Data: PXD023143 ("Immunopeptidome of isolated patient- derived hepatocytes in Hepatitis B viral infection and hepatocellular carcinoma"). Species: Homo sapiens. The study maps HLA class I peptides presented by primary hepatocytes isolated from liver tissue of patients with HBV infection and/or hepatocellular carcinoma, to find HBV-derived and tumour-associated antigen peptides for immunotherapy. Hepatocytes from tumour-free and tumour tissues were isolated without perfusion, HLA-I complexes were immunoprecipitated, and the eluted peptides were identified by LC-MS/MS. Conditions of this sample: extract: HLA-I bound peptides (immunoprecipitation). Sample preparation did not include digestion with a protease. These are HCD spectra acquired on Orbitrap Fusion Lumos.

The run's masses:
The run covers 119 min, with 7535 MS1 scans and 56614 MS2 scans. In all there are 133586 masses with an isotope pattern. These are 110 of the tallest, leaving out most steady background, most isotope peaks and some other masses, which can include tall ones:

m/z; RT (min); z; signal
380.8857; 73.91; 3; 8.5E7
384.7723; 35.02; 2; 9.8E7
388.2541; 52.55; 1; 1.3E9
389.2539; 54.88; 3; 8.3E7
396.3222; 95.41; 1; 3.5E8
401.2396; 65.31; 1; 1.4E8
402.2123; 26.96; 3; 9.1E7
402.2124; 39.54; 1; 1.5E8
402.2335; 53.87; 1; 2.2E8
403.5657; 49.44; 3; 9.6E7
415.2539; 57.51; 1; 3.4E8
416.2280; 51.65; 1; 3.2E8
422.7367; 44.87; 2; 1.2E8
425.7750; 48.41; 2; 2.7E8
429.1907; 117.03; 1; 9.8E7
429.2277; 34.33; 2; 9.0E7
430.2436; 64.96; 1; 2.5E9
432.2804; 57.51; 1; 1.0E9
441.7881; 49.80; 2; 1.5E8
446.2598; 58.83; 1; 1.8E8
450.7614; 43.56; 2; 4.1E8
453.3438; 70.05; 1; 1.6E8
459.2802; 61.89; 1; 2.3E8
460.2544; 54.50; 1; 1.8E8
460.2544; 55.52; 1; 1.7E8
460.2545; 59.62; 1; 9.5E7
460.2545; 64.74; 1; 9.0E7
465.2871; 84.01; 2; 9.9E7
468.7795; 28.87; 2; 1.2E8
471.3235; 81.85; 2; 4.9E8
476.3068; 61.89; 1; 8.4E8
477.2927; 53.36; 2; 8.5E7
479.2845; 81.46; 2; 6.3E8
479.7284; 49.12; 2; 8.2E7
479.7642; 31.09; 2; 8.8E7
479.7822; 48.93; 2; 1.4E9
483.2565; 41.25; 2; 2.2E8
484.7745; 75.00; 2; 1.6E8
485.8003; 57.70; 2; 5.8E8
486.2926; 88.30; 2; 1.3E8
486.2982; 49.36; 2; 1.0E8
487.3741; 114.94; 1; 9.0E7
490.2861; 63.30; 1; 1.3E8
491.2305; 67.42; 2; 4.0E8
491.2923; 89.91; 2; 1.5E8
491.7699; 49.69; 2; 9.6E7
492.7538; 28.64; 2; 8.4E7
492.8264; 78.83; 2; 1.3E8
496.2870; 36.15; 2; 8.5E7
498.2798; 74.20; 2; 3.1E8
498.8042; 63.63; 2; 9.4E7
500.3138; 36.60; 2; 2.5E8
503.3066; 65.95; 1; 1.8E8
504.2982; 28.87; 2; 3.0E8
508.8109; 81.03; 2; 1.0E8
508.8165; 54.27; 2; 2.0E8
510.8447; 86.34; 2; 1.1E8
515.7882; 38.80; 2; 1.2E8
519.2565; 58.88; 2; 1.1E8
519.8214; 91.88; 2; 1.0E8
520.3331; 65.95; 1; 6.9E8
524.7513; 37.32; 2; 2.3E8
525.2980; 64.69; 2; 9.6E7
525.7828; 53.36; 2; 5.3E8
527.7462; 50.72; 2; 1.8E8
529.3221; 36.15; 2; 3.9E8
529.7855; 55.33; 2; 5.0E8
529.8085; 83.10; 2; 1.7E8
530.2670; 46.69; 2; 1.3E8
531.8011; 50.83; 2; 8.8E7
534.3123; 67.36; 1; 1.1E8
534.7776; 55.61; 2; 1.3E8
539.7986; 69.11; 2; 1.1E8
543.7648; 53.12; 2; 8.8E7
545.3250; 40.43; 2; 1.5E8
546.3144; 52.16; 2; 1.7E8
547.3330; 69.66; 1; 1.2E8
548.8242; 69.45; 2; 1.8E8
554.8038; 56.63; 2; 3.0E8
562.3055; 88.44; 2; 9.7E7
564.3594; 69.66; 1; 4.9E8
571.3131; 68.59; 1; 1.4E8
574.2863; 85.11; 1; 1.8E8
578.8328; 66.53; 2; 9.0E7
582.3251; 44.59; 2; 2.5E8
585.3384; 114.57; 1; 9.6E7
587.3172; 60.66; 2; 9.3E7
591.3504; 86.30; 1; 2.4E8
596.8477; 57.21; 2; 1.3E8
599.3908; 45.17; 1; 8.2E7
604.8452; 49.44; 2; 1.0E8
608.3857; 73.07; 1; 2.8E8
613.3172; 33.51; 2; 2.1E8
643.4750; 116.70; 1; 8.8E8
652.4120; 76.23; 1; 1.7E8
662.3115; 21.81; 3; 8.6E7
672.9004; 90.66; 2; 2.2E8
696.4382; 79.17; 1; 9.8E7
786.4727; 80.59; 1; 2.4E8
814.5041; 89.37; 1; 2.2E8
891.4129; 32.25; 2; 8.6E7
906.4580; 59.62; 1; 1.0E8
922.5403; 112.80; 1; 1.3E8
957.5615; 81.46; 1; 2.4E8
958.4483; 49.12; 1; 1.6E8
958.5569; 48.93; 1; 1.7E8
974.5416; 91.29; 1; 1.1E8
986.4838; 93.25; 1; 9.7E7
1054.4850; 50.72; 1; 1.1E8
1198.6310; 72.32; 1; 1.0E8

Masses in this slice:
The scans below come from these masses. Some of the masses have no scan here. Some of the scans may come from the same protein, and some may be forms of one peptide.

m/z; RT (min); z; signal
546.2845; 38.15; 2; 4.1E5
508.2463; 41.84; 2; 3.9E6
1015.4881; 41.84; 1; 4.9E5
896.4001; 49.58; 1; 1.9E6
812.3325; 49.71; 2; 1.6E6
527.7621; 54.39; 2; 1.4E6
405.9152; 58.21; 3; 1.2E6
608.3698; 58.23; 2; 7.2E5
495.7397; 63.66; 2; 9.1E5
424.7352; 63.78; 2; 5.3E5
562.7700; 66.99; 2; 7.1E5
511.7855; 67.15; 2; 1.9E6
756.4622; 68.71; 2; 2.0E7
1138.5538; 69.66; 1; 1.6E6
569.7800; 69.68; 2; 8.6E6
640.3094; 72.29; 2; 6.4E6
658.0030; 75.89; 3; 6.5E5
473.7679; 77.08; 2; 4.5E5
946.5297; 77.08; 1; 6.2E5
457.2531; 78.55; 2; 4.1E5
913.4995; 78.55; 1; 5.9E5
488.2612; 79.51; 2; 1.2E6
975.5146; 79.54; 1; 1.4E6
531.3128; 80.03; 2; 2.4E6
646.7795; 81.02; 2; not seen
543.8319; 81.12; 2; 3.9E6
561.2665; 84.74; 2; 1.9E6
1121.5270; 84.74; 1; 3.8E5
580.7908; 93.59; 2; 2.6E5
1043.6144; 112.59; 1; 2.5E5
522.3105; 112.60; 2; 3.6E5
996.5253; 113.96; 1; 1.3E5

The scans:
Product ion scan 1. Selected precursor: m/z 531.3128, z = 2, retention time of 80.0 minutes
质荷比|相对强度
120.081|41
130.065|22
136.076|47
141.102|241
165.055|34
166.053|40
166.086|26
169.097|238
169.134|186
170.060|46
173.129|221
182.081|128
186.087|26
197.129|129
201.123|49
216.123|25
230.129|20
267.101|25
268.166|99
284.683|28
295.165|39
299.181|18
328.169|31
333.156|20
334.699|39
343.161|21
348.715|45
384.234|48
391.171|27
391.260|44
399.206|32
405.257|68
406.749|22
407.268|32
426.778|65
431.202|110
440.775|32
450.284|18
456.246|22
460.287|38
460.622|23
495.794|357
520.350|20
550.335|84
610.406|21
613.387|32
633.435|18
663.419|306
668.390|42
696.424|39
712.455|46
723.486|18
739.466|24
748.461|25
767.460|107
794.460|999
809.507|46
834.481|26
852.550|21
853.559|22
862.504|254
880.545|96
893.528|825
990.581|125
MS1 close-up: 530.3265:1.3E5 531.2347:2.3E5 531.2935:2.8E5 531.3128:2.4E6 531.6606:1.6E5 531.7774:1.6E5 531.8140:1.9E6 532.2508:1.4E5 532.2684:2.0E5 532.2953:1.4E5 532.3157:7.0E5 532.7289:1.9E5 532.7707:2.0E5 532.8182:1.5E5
Identified fragments:
- 182.081: y1 +Y
- 295.165: y2 +L
- 550.335: y4 +RV
- 663.419: y5 +L
- 794.460: y6 +M
- 893.528: y7 +V
- 990.581: y8 +P
- 495.794: y8++
- 169.097: b2 +AP
- 268.166: b3 +V
- 399.206: b4 +M
- 668.390: b6 +LR
- 334.699: b6++
- 767.460: b7 +V
- 384.234: b7++
- 880.545: b8 +L
- 440.775: b8++
- 141.102: a2
- 739.466: a7
- 852.550: a8
- 169.134: int(PV-CO)
- 197.129: int(PV)
- 328.169: int(PVM)
- 696.424: int(PVMLRV)
- 136.076: immonium Y
- 853.559: a8 isotope
Shortlist:
  APVMLRVLY	near certain, 99%
Protein: Sialoadhesin (SIGLEC1, Q9BZZ2)

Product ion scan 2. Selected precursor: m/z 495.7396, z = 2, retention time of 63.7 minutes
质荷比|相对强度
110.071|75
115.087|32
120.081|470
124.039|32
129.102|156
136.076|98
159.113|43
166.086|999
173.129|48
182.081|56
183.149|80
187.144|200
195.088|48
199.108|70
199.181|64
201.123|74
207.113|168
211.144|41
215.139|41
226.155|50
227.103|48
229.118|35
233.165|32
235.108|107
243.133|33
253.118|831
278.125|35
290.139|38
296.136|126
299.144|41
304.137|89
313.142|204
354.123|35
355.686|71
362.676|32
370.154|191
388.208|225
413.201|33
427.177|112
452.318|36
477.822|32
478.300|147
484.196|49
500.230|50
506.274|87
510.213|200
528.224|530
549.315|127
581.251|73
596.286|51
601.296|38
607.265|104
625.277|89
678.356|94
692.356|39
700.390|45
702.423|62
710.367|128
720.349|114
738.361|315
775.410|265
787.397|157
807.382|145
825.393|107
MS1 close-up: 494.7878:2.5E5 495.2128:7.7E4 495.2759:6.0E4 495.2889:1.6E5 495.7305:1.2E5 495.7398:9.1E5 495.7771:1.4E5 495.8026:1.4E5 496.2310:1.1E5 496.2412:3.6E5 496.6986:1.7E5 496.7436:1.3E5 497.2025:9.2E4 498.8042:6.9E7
Identified fragments:
- 166.086: y1 +F
- 253.118: y2 +S
- 370.154: b3 +TMH
- 427.177: b4 +G
- 528.224: b5 +T
- 625.277: b6 +P
- 313.142: b6++
- 738.361: b7 +I
- 825.393: b8 +S
- 413.201: b8++
- 235.108: y2-H2O
- 510.213: b5-H2O
- 607.265: b6-H2O
- 304.137: b6-H2O++
- 720.349: b7-H2O
- 807.382: b8-H2O
- 500.230: a5
- 710.367: a7
- 173.129: int(IS-CO)
- 183.149: int(PI-CO)
- 195.088: int(HG)
- 199.108: int(TP)
- 201.123: int(IS)
- 211.144: int(PI)
- 278.125: int(HGT-H2O)
- 296.136: int(HGT)
- 110.071: immonium H
- 120.081: immonium F
Shortlist:
  TMHGTPISF	near certain, 99%
Protein: Stabilin-1 (STAB1, Q9NY15)

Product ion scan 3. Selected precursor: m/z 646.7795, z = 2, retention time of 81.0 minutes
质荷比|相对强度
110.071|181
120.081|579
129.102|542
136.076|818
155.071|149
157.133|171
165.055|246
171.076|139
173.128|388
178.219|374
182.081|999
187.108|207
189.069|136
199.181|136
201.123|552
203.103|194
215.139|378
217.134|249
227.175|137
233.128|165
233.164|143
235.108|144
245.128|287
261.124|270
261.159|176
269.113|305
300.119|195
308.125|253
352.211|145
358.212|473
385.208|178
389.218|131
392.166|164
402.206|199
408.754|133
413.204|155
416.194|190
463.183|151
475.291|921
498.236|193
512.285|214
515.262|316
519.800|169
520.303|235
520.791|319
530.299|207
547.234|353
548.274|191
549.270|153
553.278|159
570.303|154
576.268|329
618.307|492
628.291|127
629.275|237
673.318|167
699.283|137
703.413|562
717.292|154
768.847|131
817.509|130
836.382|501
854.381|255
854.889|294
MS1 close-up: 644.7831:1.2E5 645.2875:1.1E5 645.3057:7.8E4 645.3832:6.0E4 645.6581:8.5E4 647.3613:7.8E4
Identified fragments:
- 182.081: y1 +Y
- 269.113: y2 +S
- 717.292: y6
- 261.124: b2 +YP
- 463.183: b4 +SD
- 576.268: b5 +L
- 673.318: b6 +P
- 836.382: b7 +Y
- 308.125: y3-H2O
- 699.283: y6-H2O
- 233.128: a2
- 548.274: a5
- 300.119: int(PSD)
- 392.166: int(PYM)
- 413.204: int(PSDL)
- 136.076: immonium Y
Shortlist:
  YPSDLPYMGSY	near certain, 99%
Protein: Transcriptional regulator ERG (ERG, P11308)

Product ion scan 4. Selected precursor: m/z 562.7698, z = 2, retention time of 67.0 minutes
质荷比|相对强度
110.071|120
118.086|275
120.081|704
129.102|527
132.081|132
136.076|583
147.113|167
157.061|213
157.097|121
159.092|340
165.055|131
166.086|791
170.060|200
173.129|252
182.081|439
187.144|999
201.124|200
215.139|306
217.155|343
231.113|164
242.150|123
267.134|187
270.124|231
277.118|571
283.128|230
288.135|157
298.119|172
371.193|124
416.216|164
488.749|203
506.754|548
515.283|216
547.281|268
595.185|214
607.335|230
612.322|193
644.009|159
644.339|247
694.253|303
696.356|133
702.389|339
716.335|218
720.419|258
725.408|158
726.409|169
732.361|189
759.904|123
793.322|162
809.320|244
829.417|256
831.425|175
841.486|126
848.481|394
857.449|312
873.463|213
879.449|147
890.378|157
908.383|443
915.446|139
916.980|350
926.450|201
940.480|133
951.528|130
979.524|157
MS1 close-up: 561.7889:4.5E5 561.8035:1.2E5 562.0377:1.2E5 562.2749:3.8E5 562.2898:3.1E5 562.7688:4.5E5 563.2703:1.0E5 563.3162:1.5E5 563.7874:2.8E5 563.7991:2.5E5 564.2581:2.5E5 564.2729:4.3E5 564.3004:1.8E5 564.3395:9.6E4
Identified fragments: -
Shortlist: no reliable match

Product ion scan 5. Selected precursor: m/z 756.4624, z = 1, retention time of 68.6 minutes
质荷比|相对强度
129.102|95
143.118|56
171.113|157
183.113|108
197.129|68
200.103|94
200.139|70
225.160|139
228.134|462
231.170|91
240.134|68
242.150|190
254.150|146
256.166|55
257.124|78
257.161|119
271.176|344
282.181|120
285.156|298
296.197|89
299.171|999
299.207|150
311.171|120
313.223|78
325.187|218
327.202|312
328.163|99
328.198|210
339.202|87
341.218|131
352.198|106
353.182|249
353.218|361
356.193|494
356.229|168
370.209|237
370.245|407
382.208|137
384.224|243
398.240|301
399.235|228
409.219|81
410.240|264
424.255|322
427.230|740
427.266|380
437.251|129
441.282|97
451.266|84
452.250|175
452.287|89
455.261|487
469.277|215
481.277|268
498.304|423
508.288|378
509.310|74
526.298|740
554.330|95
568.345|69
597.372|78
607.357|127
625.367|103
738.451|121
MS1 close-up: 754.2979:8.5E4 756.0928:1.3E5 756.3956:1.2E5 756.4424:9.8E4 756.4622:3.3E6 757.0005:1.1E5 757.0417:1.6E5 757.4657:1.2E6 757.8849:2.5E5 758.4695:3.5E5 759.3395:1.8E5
Identified fragments:
- 231.170: y2 +VL
- 171.113: b2 +VA
- 242.150: b3 +A
- 299.171: b4 +G
- 398.240: b5 +V
- 455.261: b6 +G
- 526.298: b7 +A
- 625.367: b8 +V
- 341.218: y4-H2O
- 437.251: b6-H2O
- 508.288: b7-H2O
- 607.357: b8-H2O
- 143.118: a2
- 271.176: a4
- 370.245: a5
- 427.266: a6
- 498.304: a7
- 597.372: a8
- 738.451: precursor-H2O
- 200.103: int(AAG)
- 228.134: int(AGV)
- 285.156: int(AGVG)
- 327.202: int(VGAV)
Shortlist:
  VAAGVGAVL	very likely, 95%
Protein: Stabilin-1 (STAB1, Q9NY15)

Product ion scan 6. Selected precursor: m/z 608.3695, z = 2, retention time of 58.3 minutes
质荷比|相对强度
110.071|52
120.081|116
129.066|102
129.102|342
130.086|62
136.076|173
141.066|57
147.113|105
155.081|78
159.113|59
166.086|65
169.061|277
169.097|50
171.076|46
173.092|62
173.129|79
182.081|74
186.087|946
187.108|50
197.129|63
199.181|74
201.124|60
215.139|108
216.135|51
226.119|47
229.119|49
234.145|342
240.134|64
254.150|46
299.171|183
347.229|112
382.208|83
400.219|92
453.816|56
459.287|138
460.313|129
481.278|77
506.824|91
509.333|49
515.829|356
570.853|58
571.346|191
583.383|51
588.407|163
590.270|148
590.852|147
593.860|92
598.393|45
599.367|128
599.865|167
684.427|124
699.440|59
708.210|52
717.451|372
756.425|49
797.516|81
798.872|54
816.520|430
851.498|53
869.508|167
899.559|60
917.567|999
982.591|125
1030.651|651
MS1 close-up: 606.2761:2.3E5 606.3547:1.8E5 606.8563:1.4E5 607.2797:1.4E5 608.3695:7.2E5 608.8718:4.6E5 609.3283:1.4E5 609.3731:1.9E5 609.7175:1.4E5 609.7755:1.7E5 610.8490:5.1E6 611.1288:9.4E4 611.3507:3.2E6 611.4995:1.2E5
Identified fragments:
- 147.113: y1 +K
- 234.145: y2 +S
- 347.229: y3 +I
- 460.313: y4 +L
- 588.407: y5 +K
- 717.451: y6 +E
- 816.520: y7 +V
- 917.567: y8 +T
- 459.287: y8++
- 1030.651: y9 +L
- 515.829: y9++
- 186.087: b2 +GQ
- 299.171: b3 +L
- 400.219: b4 +T
- 756.425: b7 +VEK
- 869.508: b8 +L
- 982.591: b9 +I
- 129.102: y1-H2O
- 130.086: y1-NH3
- 216.135: y2-H2O
- 699.440: y6-H2O
- 899.559: y8-H2O
- 506.824: y9-H2O++
- 570.853: y10-H2O++
- 571.346: y10-NH3++
- 169.061: b2-NH3
- 382.208: b4-H2O
- 481.278: b5-H2O
- 851.498: b8-H2O
- 599.367: precursor-H2O++
- 173.129: int(TV-CO)
- 197.129: int(LT-H2O)
- 201.124: int(TV)
- 215.139: int(LT)
- 229.119: int(VE)
- 599.865: precursor-H2O++ isotope
Shortlist:
  GQLTVEKLISK	near certain, 99%
Protein: Stabilin-1 (STAB1, Q9NY15)

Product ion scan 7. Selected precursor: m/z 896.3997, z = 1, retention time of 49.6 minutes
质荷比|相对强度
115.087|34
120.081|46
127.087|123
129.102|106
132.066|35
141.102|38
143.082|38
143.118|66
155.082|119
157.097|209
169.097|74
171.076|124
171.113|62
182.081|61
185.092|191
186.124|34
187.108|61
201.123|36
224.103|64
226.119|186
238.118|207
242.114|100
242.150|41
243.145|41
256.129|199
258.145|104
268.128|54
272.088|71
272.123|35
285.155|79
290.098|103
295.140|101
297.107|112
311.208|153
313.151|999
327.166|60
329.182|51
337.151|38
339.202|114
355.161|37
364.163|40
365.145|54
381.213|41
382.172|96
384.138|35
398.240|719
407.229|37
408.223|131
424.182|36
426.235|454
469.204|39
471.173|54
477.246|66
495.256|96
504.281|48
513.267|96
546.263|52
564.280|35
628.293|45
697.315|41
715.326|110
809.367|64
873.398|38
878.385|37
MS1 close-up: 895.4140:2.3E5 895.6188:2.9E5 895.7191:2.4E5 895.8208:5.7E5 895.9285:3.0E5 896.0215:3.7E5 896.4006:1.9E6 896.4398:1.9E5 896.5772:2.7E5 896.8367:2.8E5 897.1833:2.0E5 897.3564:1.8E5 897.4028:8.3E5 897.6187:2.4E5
Identified fragments:
- 182.081: y1 +Y
- 297.107: y2 +D
- 384.138: y3 +S
- 471.173: y4 +S
- 809.367: y8
- 185.092: b2 +SP
- 256.129: b3 +A
- 313.151: b4 +G
- 426.235: b5 +I
- 513.267: b6 +S
- 715.326: b8 +SD
- 295.140: b4-H2O
- 408.223: b5-H2O
- 495.256: b6-H2O
- 697.315: b8-H2O
- 157.097: a2
- 285.155: a4
- 398.240: a5
- 878.385: precursor-H2O
- 141.102: int(PA-CO)
- 143.118: int(GI-CO)
- 169.097: int(PA)
- 171.113: int(GI)
- 201.123: int(IS)
- 226.119: int(PAG)
- 242.150: int(AGI)
- 258.145: int(GIS)
- 272.088: int(SSD-H2O)
- 290.098: int(SSD)
- 329.182: int(AGIS)
- 339.202: int(PAGI)
Shortlist:
  SPAGISSDY	near certain, 99%
Protein: Cordon-bleu protein-like 1 (COBLL1, Q53SF7)

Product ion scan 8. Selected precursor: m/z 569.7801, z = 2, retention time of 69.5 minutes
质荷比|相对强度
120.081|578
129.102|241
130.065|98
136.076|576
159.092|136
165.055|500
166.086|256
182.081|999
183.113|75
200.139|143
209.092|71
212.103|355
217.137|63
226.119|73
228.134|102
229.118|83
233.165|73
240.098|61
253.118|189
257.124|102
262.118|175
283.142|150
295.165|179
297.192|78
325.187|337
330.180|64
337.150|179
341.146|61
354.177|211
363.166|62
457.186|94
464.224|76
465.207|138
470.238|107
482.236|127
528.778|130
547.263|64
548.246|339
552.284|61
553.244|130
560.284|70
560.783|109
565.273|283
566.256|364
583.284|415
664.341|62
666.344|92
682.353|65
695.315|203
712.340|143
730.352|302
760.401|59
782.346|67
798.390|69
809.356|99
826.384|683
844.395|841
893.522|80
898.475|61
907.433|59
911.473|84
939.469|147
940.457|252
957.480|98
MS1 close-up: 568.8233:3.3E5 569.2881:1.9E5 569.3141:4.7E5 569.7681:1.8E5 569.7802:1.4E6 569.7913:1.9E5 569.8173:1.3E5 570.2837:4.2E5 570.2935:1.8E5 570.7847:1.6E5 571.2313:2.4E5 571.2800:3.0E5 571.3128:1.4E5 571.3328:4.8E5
Identified fragments:
- 182.081: y1 +Y
- 295.165: y2 +I
- 226.119: b2 +QP
- 354.177: b3 +Q
- 482.236: b4 +Q
- 583.284: b5 +T
- 730.352: b6 +F
- 844.395: b7 +N
- 957.480: b8 +I
- 209.092: b2-NH3
- 337.150: b3-NH3
- 464.224: b4-H2O
- 465.207: b4-NH3
- 565.273: b5-H2O
- 566.256: b5-NH3
- 712.340: b6-H2O
- 826.384: b7-H2O
- 939.469: b8-H2O
- 940.457: b8-NH3
- 200.139: int(NI-CO)
- 228.134: int(NI)
- 257.124: int(QQ)
- 262.118: int(FN)
- 363.166: int(TFN)
- 120.081: immonium F
- 136.076: immonium Y
Shortlist:
  QPQQTFNIY	near certain, 99%
Protein: Stabilin-1 (STAB1, Q9NY15)

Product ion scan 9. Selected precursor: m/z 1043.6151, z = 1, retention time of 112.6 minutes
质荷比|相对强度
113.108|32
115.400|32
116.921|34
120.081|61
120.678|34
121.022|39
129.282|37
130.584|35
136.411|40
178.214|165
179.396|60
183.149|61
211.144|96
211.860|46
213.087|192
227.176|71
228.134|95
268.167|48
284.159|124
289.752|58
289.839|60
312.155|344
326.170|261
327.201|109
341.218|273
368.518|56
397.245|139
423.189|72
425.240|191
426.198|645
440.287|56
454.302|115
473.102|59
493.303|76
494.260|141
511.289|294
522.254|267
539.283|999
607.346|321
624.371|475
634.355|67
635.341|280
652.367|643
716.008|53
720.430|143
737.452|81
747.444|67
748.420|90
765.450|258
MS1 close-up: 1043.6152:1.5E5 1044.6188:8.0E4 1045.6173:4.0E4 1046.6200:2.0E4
Identified fragments:
- 211.144: b2 +LP
- 326.170: b3 +D
- 425.240: b4 +V
- 539.283: b5 +N
- 652.367: b6 +I
- 765.450: b7 +L
- 522.254: b5-NH3
- 634.355: b6-H2O
- 635.341: b6-NH3
- 747.444: b7-H2O
- 748.420: b7-NH3
- 183.149: a2
- 397.245: a4
- 511.289: a5
- 624.371: a6
- 737.452: a7
- 213.087: int(PD)
- 227.176: int(IL)
- 228.134: int(NI)
- 312.155: int(PDV)
- 327.201: int(VNI)
- 341.218: int(NIL)
- 426.198: int(PDVN)
- 440.287: int(VNIL)
- 454.302: int(NILL)
- 120.081: immonium F
Shortlist:
  LPDVNILLF	near certain, 99%
Protein: Transcriptional regulator ERG (ERG, P11308)

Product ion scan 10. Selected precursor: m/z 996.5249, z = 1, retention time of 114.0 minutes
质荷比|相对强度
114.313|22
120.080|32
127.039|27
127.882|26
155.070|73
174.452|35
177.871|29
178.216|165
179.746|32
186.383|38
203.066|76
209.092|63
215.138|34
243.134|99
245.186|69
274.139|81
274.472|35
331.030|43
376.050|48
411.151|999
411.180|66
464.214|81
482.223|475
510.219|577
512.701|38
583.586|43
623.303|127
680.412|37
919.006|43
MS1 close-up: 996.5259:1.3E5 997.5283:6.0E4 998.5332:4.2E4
Identified fragments:
- 245.186: y2 +LL
- 209.092: b2 +[Gln->pyro-Glu]-QP
- 411.151: b4 +SD
- 510.219: b5 +V
- 623.303: b6 +L
- 482.223: a5
- 203.066: int(SD)
- 215.138: int(LE-CO)
- 243.134: int(LE)
Shortlist:
  [Gln->pyro-Glu]-QPSDVLELL	near certain, 99%
Protein: Osteoclast-associated immunoglobulin-like receptor (OSCAR, Q8IYS5)

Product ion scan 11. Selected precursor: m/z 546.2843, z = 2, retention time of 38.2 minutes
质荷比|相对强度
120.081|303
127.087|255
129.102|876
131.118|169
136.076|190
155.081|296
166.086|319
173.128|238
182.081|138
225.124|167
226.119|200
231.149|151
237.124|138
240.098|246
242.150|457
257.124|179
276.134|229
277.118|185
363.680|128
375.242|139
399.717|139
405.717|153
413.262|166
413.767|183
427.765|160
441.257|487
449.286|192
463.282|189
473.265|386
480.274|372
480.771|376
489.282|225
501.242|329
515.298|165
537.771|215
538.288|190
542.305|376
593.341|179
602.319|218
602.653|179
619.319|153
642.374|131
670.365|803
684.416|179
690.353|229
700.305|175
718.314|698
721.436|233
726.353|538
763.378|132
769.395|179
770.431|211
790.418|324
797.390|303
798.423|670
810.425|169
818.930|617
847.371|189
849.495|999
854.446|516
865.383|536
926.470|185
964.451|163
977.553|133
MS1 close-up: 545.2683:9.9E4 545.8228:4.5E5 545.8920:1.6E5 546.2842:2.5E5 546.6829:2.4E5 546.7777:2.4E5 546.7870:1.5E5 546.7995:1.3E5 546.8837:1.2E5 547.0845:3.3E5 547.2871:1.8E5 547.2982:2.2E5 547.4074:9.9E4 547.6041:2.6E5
Identified fragments:
- 166.086: y1 +F
- 441.257: b4
- 542.305: b5 +T
- 670.365: b6 +Q
- 798.423: b7 +Q
- 399.717: b7++
- 276.134: y2-H2O
- 277.118: y2-NH3
- 413.262: a4
- 770.431: a7
- 537.771: precursor-NH3++
- 120.081: immonium F
Shortlist:
  RQGVTQQQF	near certain, 99%
Protein: Proteasome activator complex subunit 4 (PSME4, Q14997)
Further peaks fit a co-eluting peptide: KVFPGGSHTY [z=2] - y1 182.081, b3 375.242, y7 718.314, b8 810.425, y8 865.383, y9 964.451

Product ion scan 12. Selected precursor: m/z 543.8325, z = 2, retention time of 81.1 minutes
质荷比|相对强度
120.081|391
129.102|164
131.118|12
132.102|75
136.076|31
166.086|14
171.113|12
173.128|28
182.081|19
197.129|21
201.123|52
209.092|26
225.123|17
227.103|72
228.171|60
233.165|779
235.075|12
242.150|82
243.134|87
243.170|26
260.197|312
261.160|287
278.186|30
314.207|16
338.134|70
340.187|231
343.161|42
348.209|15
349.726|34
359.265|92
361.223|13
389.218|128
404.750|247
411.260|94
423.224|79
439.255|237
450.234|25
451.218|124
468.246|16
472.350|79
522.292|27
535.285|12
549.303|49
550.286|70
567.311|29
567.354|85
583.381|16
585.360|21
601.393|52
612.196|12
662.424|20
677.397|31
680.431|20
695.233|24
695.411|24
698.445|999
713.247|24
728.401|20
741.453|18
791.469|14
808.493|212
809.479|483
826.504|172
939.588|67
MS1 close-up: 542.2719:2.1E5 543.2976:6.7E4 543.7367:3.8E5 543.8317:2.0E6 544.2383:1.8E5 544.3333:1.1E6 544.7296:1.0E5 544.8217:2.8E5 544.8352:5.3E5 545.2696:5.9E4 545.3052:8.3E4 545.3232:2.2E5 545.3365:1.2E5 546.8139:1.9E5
Identified fragments:
- 132.102: y1 +L
- 260.197: y2 +K
- 359.265: y3 +V
- 472.350: y4 +L
- 601.393: y5 +E
- 698.445: y6 +P
- 349.726: y6++
- 826.504: y7 +Q
- 939.588: y8 +L
- 261.160: b2 +FL
- 389.218: b3 +Q
- 728.401: b6 +PEL
- 243.170: y2-NH3
- 583.381: y5-H2O
- 680.431: y6-H2O
- 808.493: y7-H2O
- 809.479: y7-NH3
- 404.750: y7-H2O++
- 233.165: a2
- 361.223: a3
- 209.092: int(PE-H2O)
- 225.123: int(EL-H2O)
- 227.103: int(PE)
- 228.171: int(VK)
- 242.150: int(LQ)
- 243.134: int(EL)
- 340.187: int(PEL)
- 439.255: int(PELV)
- 468.246: int(LQPE)
- 567.354: int(PELVK)
- 120.081: immonium F
Shortlist:
  FLQPELVKL	near certain, 99%
Protein: Proteasome activator complex subunit 4 (PSME4, Q14997)

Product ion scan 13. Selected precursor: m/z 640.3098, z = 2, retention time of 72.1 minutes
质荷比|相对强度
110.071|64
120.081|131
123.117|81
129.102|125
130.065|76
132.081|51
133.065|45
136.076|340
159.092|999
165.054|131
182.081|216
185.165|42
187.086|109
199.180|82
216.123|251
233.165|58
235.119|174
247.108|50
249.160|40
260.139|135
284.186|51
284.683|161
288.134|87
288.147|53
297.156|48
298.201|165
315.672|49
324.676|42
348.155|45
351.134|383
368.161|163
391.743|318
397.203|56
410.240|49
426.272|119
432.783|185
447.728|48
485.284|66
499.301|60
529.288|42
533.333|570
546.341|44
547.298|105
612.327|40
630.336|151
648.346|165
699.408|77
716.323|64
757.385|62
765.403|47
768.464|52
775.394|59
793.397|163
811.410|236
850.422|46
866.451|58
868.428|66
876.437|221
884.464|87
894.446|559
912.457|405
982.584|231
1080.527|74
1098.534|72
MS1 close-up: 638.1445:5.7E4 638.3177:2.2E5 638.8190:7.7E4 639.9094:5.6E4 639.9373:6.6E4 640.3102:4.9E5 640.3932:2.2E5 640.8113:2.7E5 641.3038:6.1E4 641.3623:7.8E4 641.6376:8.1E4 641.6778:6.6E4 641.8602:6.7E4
Identified fragments:
- 182.081: y1 +Y
- 368.161: y2 +W
- 235.119: b2 +HP
- 547.298: b5 +AQL
- 648.346: b6 +T
- 324.676: b6++
- 811.410: b7 +Y
- 912.457: b8 +T
- 1098.534: b9 +W
- 288.147: b3-H2O
- 529.288: b5-H2O
- 630.336: b6-H2O
- 315.672: b6-H2O++
- 793.397: b7-H2O
- 397.203: b7-H2O++
- 894.446: b8-H2O
- 447.728: b8-H2O++
- 1080.527: b9-H2O
- 884.464: a8
- 260.139: int(TW-CO)
- 288.134: int(TW)
- 297.156: int(PAQ)
- 410.240: int(PAQL)
- 110.071: immonium H
- 136.076: immonium Y
- 159.092: immonium W
Shortlist:
  HPAQLTYTWY	near certain, 99%
Protein: Sialoadhesin (SIGLEC1, Q9BZZ2)

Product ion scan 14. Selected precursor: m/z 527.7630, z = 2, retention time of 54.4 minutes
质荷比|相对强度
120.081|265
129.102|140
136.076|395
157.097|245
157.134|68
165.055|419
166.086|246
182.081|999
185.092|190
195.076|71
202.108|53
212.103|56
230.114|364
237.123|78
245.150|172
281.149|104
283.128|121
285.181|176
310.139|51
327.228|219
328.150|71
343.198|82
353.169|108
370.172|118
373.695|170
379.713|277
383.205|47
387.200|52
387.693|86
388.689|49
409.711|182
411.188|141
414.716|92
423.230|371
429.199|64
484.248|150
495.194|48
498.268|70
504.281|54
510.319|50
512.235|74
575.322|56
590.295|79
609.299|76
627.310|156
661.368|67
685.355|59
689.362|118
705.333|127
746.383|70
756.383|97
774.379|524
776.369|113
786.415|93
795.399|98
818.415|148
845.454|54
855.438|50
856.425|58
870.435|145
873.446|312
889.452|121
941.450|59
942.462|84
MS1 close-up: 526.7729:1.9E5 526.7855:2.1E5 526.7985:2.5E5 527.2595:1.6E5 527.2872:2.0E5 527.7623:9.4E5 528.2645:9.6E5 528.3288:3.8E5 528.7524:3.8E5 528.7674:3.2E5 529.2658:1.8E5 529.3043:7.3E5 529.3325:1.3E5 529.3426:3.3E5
Identified fragments:
- 182.081: y1 +Y
- 281.149: y2 +V
- 685.355: y5 +KEF
- 870.435: y7 +NA
- 484.248: y8++ +P
- 185.092: b2 +SP
- 370.172: b4 +NA
- 498.268: b5 +K
- 627.310: b6 +E
- 774.379: b7 +F
- 387.693: b7++
- 873.446: b8 +V
- 609.299: b6-H2O
- 855.438: b8-H2O
- 856.425: b8-NH3
- 157.097: a2
- 746.383: a7
- 845.454: a8
- 212.103: int(PN)
- 504.281: int(KEFV)
- 120.081: immonium F
- 136.076: immonium Y
Shortlist:
  SPNAKEFVY	near certain, 99%
Protein: Protein Tob2 (TOB2, Q14106)

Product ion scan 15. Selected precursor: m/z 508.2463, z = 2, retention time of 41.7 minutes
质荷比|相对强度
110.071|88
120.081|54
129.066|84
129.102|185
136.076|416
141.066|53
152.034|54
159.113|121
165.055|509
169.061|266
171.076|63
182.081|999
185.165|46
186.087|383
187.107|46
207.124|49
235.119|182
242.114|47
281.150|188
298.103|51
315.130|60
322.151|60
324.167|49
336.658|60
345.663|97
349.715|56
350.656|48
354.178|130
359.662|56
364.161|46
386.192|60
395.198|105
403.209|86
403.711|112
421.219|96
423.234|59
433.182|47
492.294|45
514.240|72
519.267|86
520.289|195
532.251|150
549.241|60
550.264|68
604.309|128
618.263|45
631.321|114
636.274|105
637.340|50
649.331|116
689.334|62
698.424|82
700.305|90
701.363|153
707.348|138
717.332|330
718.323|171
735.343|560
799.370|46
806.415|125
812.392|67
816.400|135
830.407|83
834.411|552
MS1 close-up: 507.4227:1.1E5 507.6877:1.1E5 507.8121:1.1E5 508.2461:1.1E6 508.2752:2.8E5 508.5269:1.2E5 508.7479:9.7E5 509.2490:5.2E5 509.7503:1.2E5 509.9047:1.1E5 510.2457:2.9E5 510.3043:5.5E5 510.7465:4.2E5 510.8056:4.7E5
Identified fragments:
- 182.081: y1 +Y
- 281.150: y2 +V
- 604.309: y5 +HSV
- 701.363: y6 +P
- 830.407: y7 +E
- 186.087: b2 +GQ
- 315.130: b3 +E
- 549.241: b5 +PH
- 636.274: b6 +S
- 735.343: b7 +V
- 834.411: b8 +V
- 812.392: y7-H2O
- 169.061: b2-NH3
- 298.103: b3-NH3
- 618.263: b6-H2O
- 717.332: b7-H2O
- 718.323: b7-NH3
- 359.662: b7-NH3++
- 816.400: b8-H2O
- 707.348: a7
- 806.415: a8
- 159.113: int(SV-CO)
- 187.107: int(SV)
- 207.124: int(PH-CO)
- 235.119: int(PH)
- 322.151: int(PHS)
- 324.167: int(HSV)
- 364.161: int(EPH)
- 421.219: int(PHSV)
- 423.234: int(HSVV)
- 520.289: int(PHSVV)
- 110.071: immonium H
- 136.076: immonium Y
Shortlist:
  GQEPHSVVY	near certain, 99%
Protein: Cordon-bleu protein-like 1 (COBLL1, Q53SF7)

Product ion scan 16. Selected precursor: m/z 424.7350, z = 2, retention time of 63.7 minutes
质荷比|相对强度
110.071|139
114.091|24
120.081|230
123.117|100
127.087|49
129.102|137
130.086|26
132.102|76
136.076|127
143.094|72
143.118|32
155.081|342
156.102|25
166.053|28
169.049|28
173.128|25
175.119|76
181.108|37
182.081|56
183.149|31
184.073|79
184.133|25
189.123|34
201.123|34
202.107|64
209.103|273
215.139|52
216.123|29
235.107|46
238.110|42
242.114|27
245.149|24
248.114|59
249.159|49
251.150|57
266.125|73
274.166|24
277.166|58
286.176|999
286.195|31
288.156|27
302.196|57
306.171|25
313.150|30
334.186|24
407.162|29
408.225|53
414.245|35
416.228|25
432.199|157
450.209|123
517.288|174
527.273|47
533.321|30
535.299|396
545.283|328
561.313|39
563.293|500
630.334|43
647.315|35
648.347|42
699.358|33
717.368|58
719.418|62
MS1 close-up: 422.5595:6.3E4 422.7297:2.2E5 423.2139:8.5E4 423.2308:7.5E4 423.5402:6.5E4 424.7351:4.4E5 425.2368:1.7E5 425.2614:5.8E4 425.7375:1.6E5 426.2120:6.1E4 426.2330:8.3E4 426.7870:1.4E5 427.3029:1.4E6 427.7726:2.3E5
Identified fragments:
- 132.102: y1 +L
- 189.123: y2 +G
- 286.176: y3 +P
- 209.103: b2 +HA
- 266.125: b3 +G
- 450.209: b5 +PS
- 563.293: b6 +L
- 717.368: b8 +PG
- 114.091: y1-H2O
- 248.114: b3-H2O
- 432.199: b5-H2O
- 545.283: b6-H2O
- 699.358: b8-H2O
- 181.108: a2
- 535.299: a6
- 127.087: int(GP-CO)
- 155.081: int(GP)
- 173.128: int(SL-CO)
- 201.123: int(SL)
- 242.114: int(GPS)
- 313.150: int(AGPS)
- 110.071: immonium H
Shortlist:
  HAGPSLPGL	near certain, 99%
Protein: Rho guanine nucleotide exchange factor 40 (ARHGEF40, Q8TER5)

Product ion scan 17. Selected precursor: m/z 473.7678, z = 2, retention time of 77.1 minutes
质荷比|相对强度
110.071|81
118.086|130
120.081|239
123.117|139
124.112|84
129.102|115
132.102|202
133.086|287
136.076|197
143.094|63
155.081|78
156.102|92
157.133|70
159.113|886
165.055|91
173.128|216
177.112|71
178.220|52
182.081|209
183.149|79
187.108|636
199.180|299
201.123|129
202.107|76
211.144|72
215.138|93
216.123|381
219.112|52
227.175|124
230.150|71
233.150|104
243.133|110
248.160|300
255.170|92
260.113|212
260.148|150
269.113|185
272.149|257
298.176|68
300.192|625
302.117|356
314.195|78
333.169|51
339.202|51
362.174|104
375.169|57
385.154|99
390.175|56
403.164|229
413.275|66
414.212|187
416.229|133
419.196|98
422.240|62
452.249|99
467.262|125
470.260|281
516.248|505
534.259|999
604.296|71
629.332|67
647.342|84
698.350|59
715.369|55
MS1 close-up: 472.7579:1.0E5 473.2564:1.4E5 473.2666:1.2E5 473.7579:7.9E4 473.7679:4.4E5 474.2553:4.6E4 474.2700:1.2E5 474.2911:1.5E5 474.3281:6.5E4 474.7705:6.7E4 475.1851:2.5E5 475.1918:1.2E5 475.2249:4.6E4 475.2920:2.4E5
Identified fragments:
- 132.102: y1 +L
- 233.150: y2 +T
- 534.259: y5 +PGM[Oxidation]
- 647.342: y6 +I
- 187.108: b2 +SV
- 300.192: b3 +I
- 413.275: b4 +I
- 215.138: y2-H2O
- 362.174: y3-H2O
- 419.196: y4-H2O
- 470.260: y5-CH4SO
- 516.248: y5-H2O
- 629.332: y6-H2O
- 159.113: a2
- 302.117: int(PGM[Oxidation])
- 403.164: int(PGM[Oxidation]T)
Shortlist:
  SVIIPGM[Oxidation]TL	near certain, 99%
Protein: Tubby-related protein 3 (TULP3, O75386)

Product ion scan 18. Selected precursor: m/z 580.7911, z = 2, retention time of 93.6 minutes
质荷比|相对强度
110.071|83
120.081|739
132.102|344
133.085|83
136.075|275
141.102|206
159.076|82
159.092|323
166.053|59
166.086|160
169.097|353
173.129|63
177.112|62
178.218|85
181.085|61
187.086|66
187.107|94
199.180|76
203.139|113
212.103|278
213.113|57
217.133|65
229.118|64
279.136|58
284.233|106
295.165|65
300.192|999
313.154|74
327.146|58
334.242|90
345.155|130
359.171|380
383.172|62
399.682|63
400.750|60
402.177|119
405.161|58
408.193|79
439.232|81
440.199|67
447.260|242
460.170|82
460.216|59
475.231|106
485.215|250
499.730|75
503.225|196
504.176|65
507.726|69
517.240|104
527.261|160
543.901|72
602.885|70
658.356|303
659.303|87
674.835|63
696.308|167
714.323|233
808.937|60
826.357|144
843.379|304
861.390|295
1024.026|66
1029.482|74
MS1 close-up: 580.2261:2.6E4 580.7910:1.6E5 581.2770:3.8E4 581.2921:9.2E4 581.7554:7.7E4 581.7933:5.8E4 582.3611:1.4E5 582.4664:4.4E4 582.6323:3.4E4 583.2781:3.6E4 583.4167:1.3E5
Identified fragments:
- 132.102: y1 +L
- 203.139: y2 +A
- 300.192: y3 +P
- 447.260: y4 +F
- 658.356: y6 +PN
- 159.076: b2 +TG
- 345.155: b3 +W
- 402.177: b4 +G
- 503.225: b5 +T
- 714.323: b7 +PN
- 861.390: b8 +F
- 1029.482: b10 +PA
- 327.146: b3-H2O
- 485.215: b5-H2O
- 696.308: b7-H2O
- 843.379: b8-H2O
- 475.231: a5
- 141.102: int(PA-CO)
- 169.097: int(PA)
- 212.103: int(PN)
- 359.171: int(PNF)
- 460.216: int(TPNF)
- 527.261: int(PNFPA)
- 120.081: immonium F
- 159.092: immonium W
Shortlist:
  TGWGTPNFPAL	near certain, 99%
Protein: Tripeptidyl-peptidase 1 (TPP1, O14773)

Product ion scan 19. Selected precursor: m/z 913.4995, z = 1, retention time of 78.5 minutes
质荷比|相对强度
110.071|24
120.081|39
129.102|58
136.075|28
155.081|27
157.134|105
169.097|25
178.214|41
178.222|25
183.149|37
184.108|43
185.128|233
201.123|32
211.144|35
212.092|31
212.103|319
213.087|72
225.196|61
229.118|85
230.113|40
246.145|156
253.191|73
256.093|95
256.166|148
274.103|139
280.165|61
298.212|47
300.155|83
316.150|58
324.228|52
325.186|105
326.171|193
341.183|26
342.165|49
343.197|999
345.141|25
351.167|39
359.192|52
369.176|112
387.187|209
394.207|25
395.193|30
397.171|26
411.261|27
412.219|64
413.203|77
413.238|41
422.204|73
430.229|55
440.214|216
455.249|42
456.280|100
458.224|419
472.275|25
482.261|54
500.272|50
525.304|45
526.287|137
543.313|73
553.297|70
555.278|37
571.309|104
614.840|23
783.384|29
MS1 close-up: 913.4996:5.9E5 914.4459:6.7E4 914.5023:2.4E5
Identified fragments:
- 246.145: y2 +NL
- 456.280: y4 +LP
- 185.128: b2 +AL
- 256.166: b3 +A
- 343.197: b4 +S
- 458.224: b5 +D
- 571.309: b6 +L
- 325.186: b4-H2O
- 440.214: b5-H2O
- 553.297: b6-H2O
- 157.134: a2
- 430.229: a5
- 543.313: a6
- 183.149: int(LP-CO)
- 184.108: int(PN-CO)
- 201.123: int(DL-CO)
- 211.144: int(LP)
- 212.103: int(PN)
- 229.118: int(DL)
- 256.093: int(ASD-H2O)
- 274.103: int(ASD)
- 316.150: int(SDL)
- 326.171: int(DLP)
- 387.187: int(LASD)
- 413.203: int(SDLP)
Shortlist:
  ALASDLPNL	near certain, 99%
Protein: Stabilin-1 (STAB1, Q9NY15)

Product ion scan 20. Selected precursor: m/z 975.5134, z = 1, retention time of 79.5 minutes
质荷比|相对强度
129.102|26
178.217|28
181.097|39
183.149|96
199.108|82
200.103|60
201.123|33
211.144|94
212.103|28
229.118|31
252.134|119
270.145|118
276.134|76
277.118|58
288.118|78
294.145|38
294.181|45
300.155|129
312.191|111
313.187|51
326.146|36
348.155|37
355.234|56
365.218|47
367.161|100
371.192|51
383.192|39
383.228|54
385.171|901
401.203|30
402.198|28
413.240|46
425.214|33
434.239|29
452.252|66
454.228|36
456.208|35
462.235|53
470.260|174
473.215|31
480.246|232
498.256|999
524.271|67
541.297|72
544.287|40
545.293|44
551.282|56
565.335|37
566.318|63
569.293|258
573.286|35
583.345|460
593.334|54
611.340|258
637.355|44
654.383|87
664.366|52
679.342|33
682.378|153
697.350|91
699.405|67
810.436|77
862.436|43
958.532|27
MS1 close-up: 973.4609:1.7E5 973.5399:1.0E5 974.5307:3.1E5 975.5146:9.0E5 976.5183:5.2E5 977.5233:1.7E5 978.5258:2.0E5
Identified fragments:
- 294.145: y2 +QF
- 862.436: y8
- 211.144: b2 +LP
- 312.191: b3 +T
- 383.228: b4 +A
- 498.256: b5 +D
- 611.340: b6 +I
- 682.378: b7 +A
- 810.436: b8 +Q
- 276.134: y2-H2O
- 365.218: b4-H2O
- 480.246: b5-H2O
- 593.334: b6-H2O
- 664.366: b7-H2O
- 183.149: a2
- 355.234: a4
- 470.260: a5
- 583.345: a6
- 654.383: a7
- 252.134: int(PTA-H2O)
- 270.145: int(PTA)
- 288.118: int(TAD)
- 300.155: int(ADI)
- 313.187: int(IAQ)
- 371.192: int(ADIA)
- 385.171: int(PTAD)
- 401.203: int(TADI)
- 569.293: int(PTADIA)
Shortlist:
  LPTADIAQF	near certain, 99%
Protein: ADP-ribosylation factor GTPase-activating protein 2 (ARFGAP2, Q8N6H7)

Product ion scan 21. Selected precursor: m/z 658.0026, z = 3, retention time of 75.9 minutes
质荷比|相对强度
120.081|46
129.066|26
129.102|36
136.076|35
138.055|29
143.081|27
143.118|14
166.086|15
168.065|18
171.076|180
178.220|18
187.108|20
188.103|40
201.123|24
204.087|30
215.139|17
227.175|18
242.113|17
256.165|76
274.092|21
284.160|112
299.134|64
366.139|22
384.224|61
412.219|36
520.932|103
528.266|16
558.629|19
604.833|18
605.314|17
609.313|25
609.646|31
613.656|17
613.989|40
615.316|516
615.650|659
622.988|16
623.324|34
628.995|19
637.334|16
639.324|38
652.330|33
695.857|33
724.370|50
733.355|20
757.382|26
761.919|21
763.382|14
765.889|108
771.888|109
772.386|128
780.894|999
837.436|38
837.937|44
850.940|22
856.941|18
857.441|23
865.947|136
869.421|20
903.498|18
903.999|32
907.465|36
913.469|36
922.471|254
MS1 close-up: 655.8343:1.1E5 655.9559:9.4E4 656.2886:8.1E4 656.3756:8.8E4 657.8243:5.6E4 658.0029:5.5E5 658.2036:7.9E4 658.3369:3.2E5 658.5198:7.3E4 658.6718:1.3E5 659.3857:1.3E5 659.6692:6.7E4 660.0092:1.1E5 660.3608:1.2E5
Identified fragments: -
Shortlist: no peptide assigned

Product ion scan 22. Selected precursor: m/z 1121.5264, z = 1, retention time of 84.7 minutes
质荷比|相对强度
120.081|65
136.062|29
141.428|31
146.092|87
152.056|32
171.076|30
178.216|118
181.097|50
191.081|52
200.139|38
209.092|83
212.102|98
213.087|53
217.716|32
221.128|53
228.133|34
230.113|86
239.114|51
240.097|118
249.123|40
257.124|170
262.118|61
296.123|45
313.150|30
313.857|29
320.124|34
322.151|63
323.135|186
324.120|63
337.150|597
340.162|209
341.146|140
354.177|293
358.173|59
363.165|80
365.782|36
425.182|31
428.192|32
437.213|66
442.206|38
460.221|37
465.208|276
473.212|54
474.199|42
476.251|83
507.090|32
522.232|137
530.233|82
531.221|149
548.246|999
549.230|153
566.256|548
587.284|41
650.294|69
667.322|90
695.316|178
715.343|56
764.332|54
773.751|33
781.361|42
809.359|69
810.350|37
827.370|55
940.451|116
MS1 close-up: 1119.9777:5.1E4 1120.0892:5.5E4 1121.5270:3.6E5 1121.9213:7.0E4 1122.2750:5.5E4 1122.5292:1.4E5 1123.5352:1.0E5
Relative to scan 8, the neutral mass is about 17.03 Da lighter. Moved by the same mass: that scan's b2 to 209.092, b3 to 337.150, b4 to 465.208, b5 to 566.256, b7 to 827.370.
Identified fragments:
- 209.092: b2 +[Gln->pyro-Glu]-QP
- 337.150: b3 +Q
- 465.208: b4 +Q
- 566.256: b5 +T
- 827.370: b7 +FN
- 940.451: b8 +I
- 548.246: b5-H2O
- 549.230: b5-NH3
- 695.316: b6-H2O
- 809.359: b7-H2O
- 181.097: a2
- 437.213: a4
- 200.139: int(NI-CO)
- 212.102: int(QT-H2O)
- 221.128: int(TF-CO)
- 228.133: int(NI)
- 230.113: int(QT)
- 249.123: int(TF)
- 257.124: int(QQ)
- 262.118: int(FN)
- 340.162: int(QQT-H2O)
- 354.177: int(PQQ)
- 358.173: int(QQT)
- 363.165: int(TFN)
- 476.251: int(TFNI)
- 120.081: immonium F
Shortlist:
  [Gln->pyro-Glu]-QPQQTFNIY	near certain, 99%
Protein: Stabilin-1 (STAB1, Q9NY15)

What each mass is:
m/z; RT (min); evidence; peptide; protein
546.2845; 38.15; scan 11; RQGVTQQQF; PSME4
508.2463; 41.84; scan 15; GQEPHSVVY; COBLL1
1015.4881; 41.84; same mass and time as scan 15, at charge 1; GQEPHSVVY; COBLL1
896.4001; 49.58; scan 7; SPAGISSDY; COBLL1
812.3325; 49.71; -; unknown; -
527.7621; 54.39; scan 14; SPNAKEFVY; TOB2
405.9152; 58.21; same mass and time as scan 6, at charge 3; GQLTVEKLISK; STAB1
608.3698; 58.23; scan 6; GQLTVEKLISK; STAB1
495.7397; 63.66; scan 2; TMHGTPISF; STAB1
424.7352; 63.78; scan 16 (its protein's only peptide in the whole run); HAGPSLPGL; ARHGEF40 (rests on one peptide)
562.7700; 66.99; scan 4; unknown; -
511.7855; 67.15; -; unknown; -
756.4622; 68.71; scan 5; VAAGVGAVL; STAB1
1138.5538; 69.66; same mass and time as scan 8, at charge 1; QPQQTFNIY; STAB1
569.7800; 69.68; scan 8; QPQQTFNIY; STAB1
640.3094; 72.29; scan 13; HPAQLTYTWY; SIGLEC1
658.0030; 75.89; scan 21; unknown; -
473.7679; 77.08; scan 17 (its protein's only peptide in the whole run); SVIIPGM[Oxidation]TL; TULP3 (rests on one peptide)
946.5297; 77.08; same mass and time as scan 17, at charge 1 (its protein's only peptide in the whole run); SVIIPGM[Oxidation]TL; TULP3 (rests on one peptide)
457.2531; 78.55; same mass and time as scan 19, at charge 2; ALASDLPNL; STAB1
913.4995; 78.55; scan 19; ALASDLPNL; STAB1
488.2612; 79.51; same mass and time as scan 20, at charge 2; LPTADIAQF; ARFGAP2
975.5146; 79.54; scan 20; LPTADIAQF; ARFGAP2
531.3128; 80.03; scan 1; APVMLRVLY; SIGLEC1
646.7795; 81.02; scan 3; YPSDLPYMGSY; ERG
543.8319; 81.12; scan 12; FLQPELVKL; PSME4
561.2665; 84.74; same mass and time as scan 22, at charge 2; [Gln->pyro-Glu]-QPQQTFNIY; STAB1
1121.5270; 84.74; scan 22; [Gln->pyro-Glu]-QPQQTFNIY; STAB1
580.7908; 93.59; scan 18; TGWGTPNFPAL; TPP1
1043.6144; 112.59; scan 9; LPDVNILLF; ERG
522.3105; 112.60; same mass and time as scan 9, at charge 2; LPDVNILLF; ERG
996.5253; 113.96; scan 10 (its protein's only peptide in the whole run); [Gln->pyro-Glu]-QPSDVLELL; OSCAR (rests on one peptide)

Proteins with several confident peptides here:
- Scans 1 and 13: 2 peptides of Sialoadhesin (SIGLEC1, Q9BZZ2). These scans cover residues 1113-1122 and 1523-1531 of its 1709 residues.
- Scans 2, 5, 6, 8, 19 and 22: 5 peptides of Stabilin-1 (STAB1, Q9NY15). These scans cover residues 468-476, 582-592, 1805-1813, 1818-1826 and 2476-2484 of its 2570 residues.
- Scans 3 and 9: 2 peptides of Transcriptional regulator ERG (ERG, P11308). These scans cover residues 152-160 and 411-421 of its 479 residues.
- Scans 7 and 15: 2 peptides of Cordon-bleu protein-like 1 (COBLL1, Q53SF7). These scans cover residues 407-415 and 486-494 of its 1128 residues.
- Scans 11 and 12: 2 peptides of Proteasome activator complex subunit 4 (PSME4, Q14997). These scans cover residues 787-795 and 1016-1024 of its 1843 residues.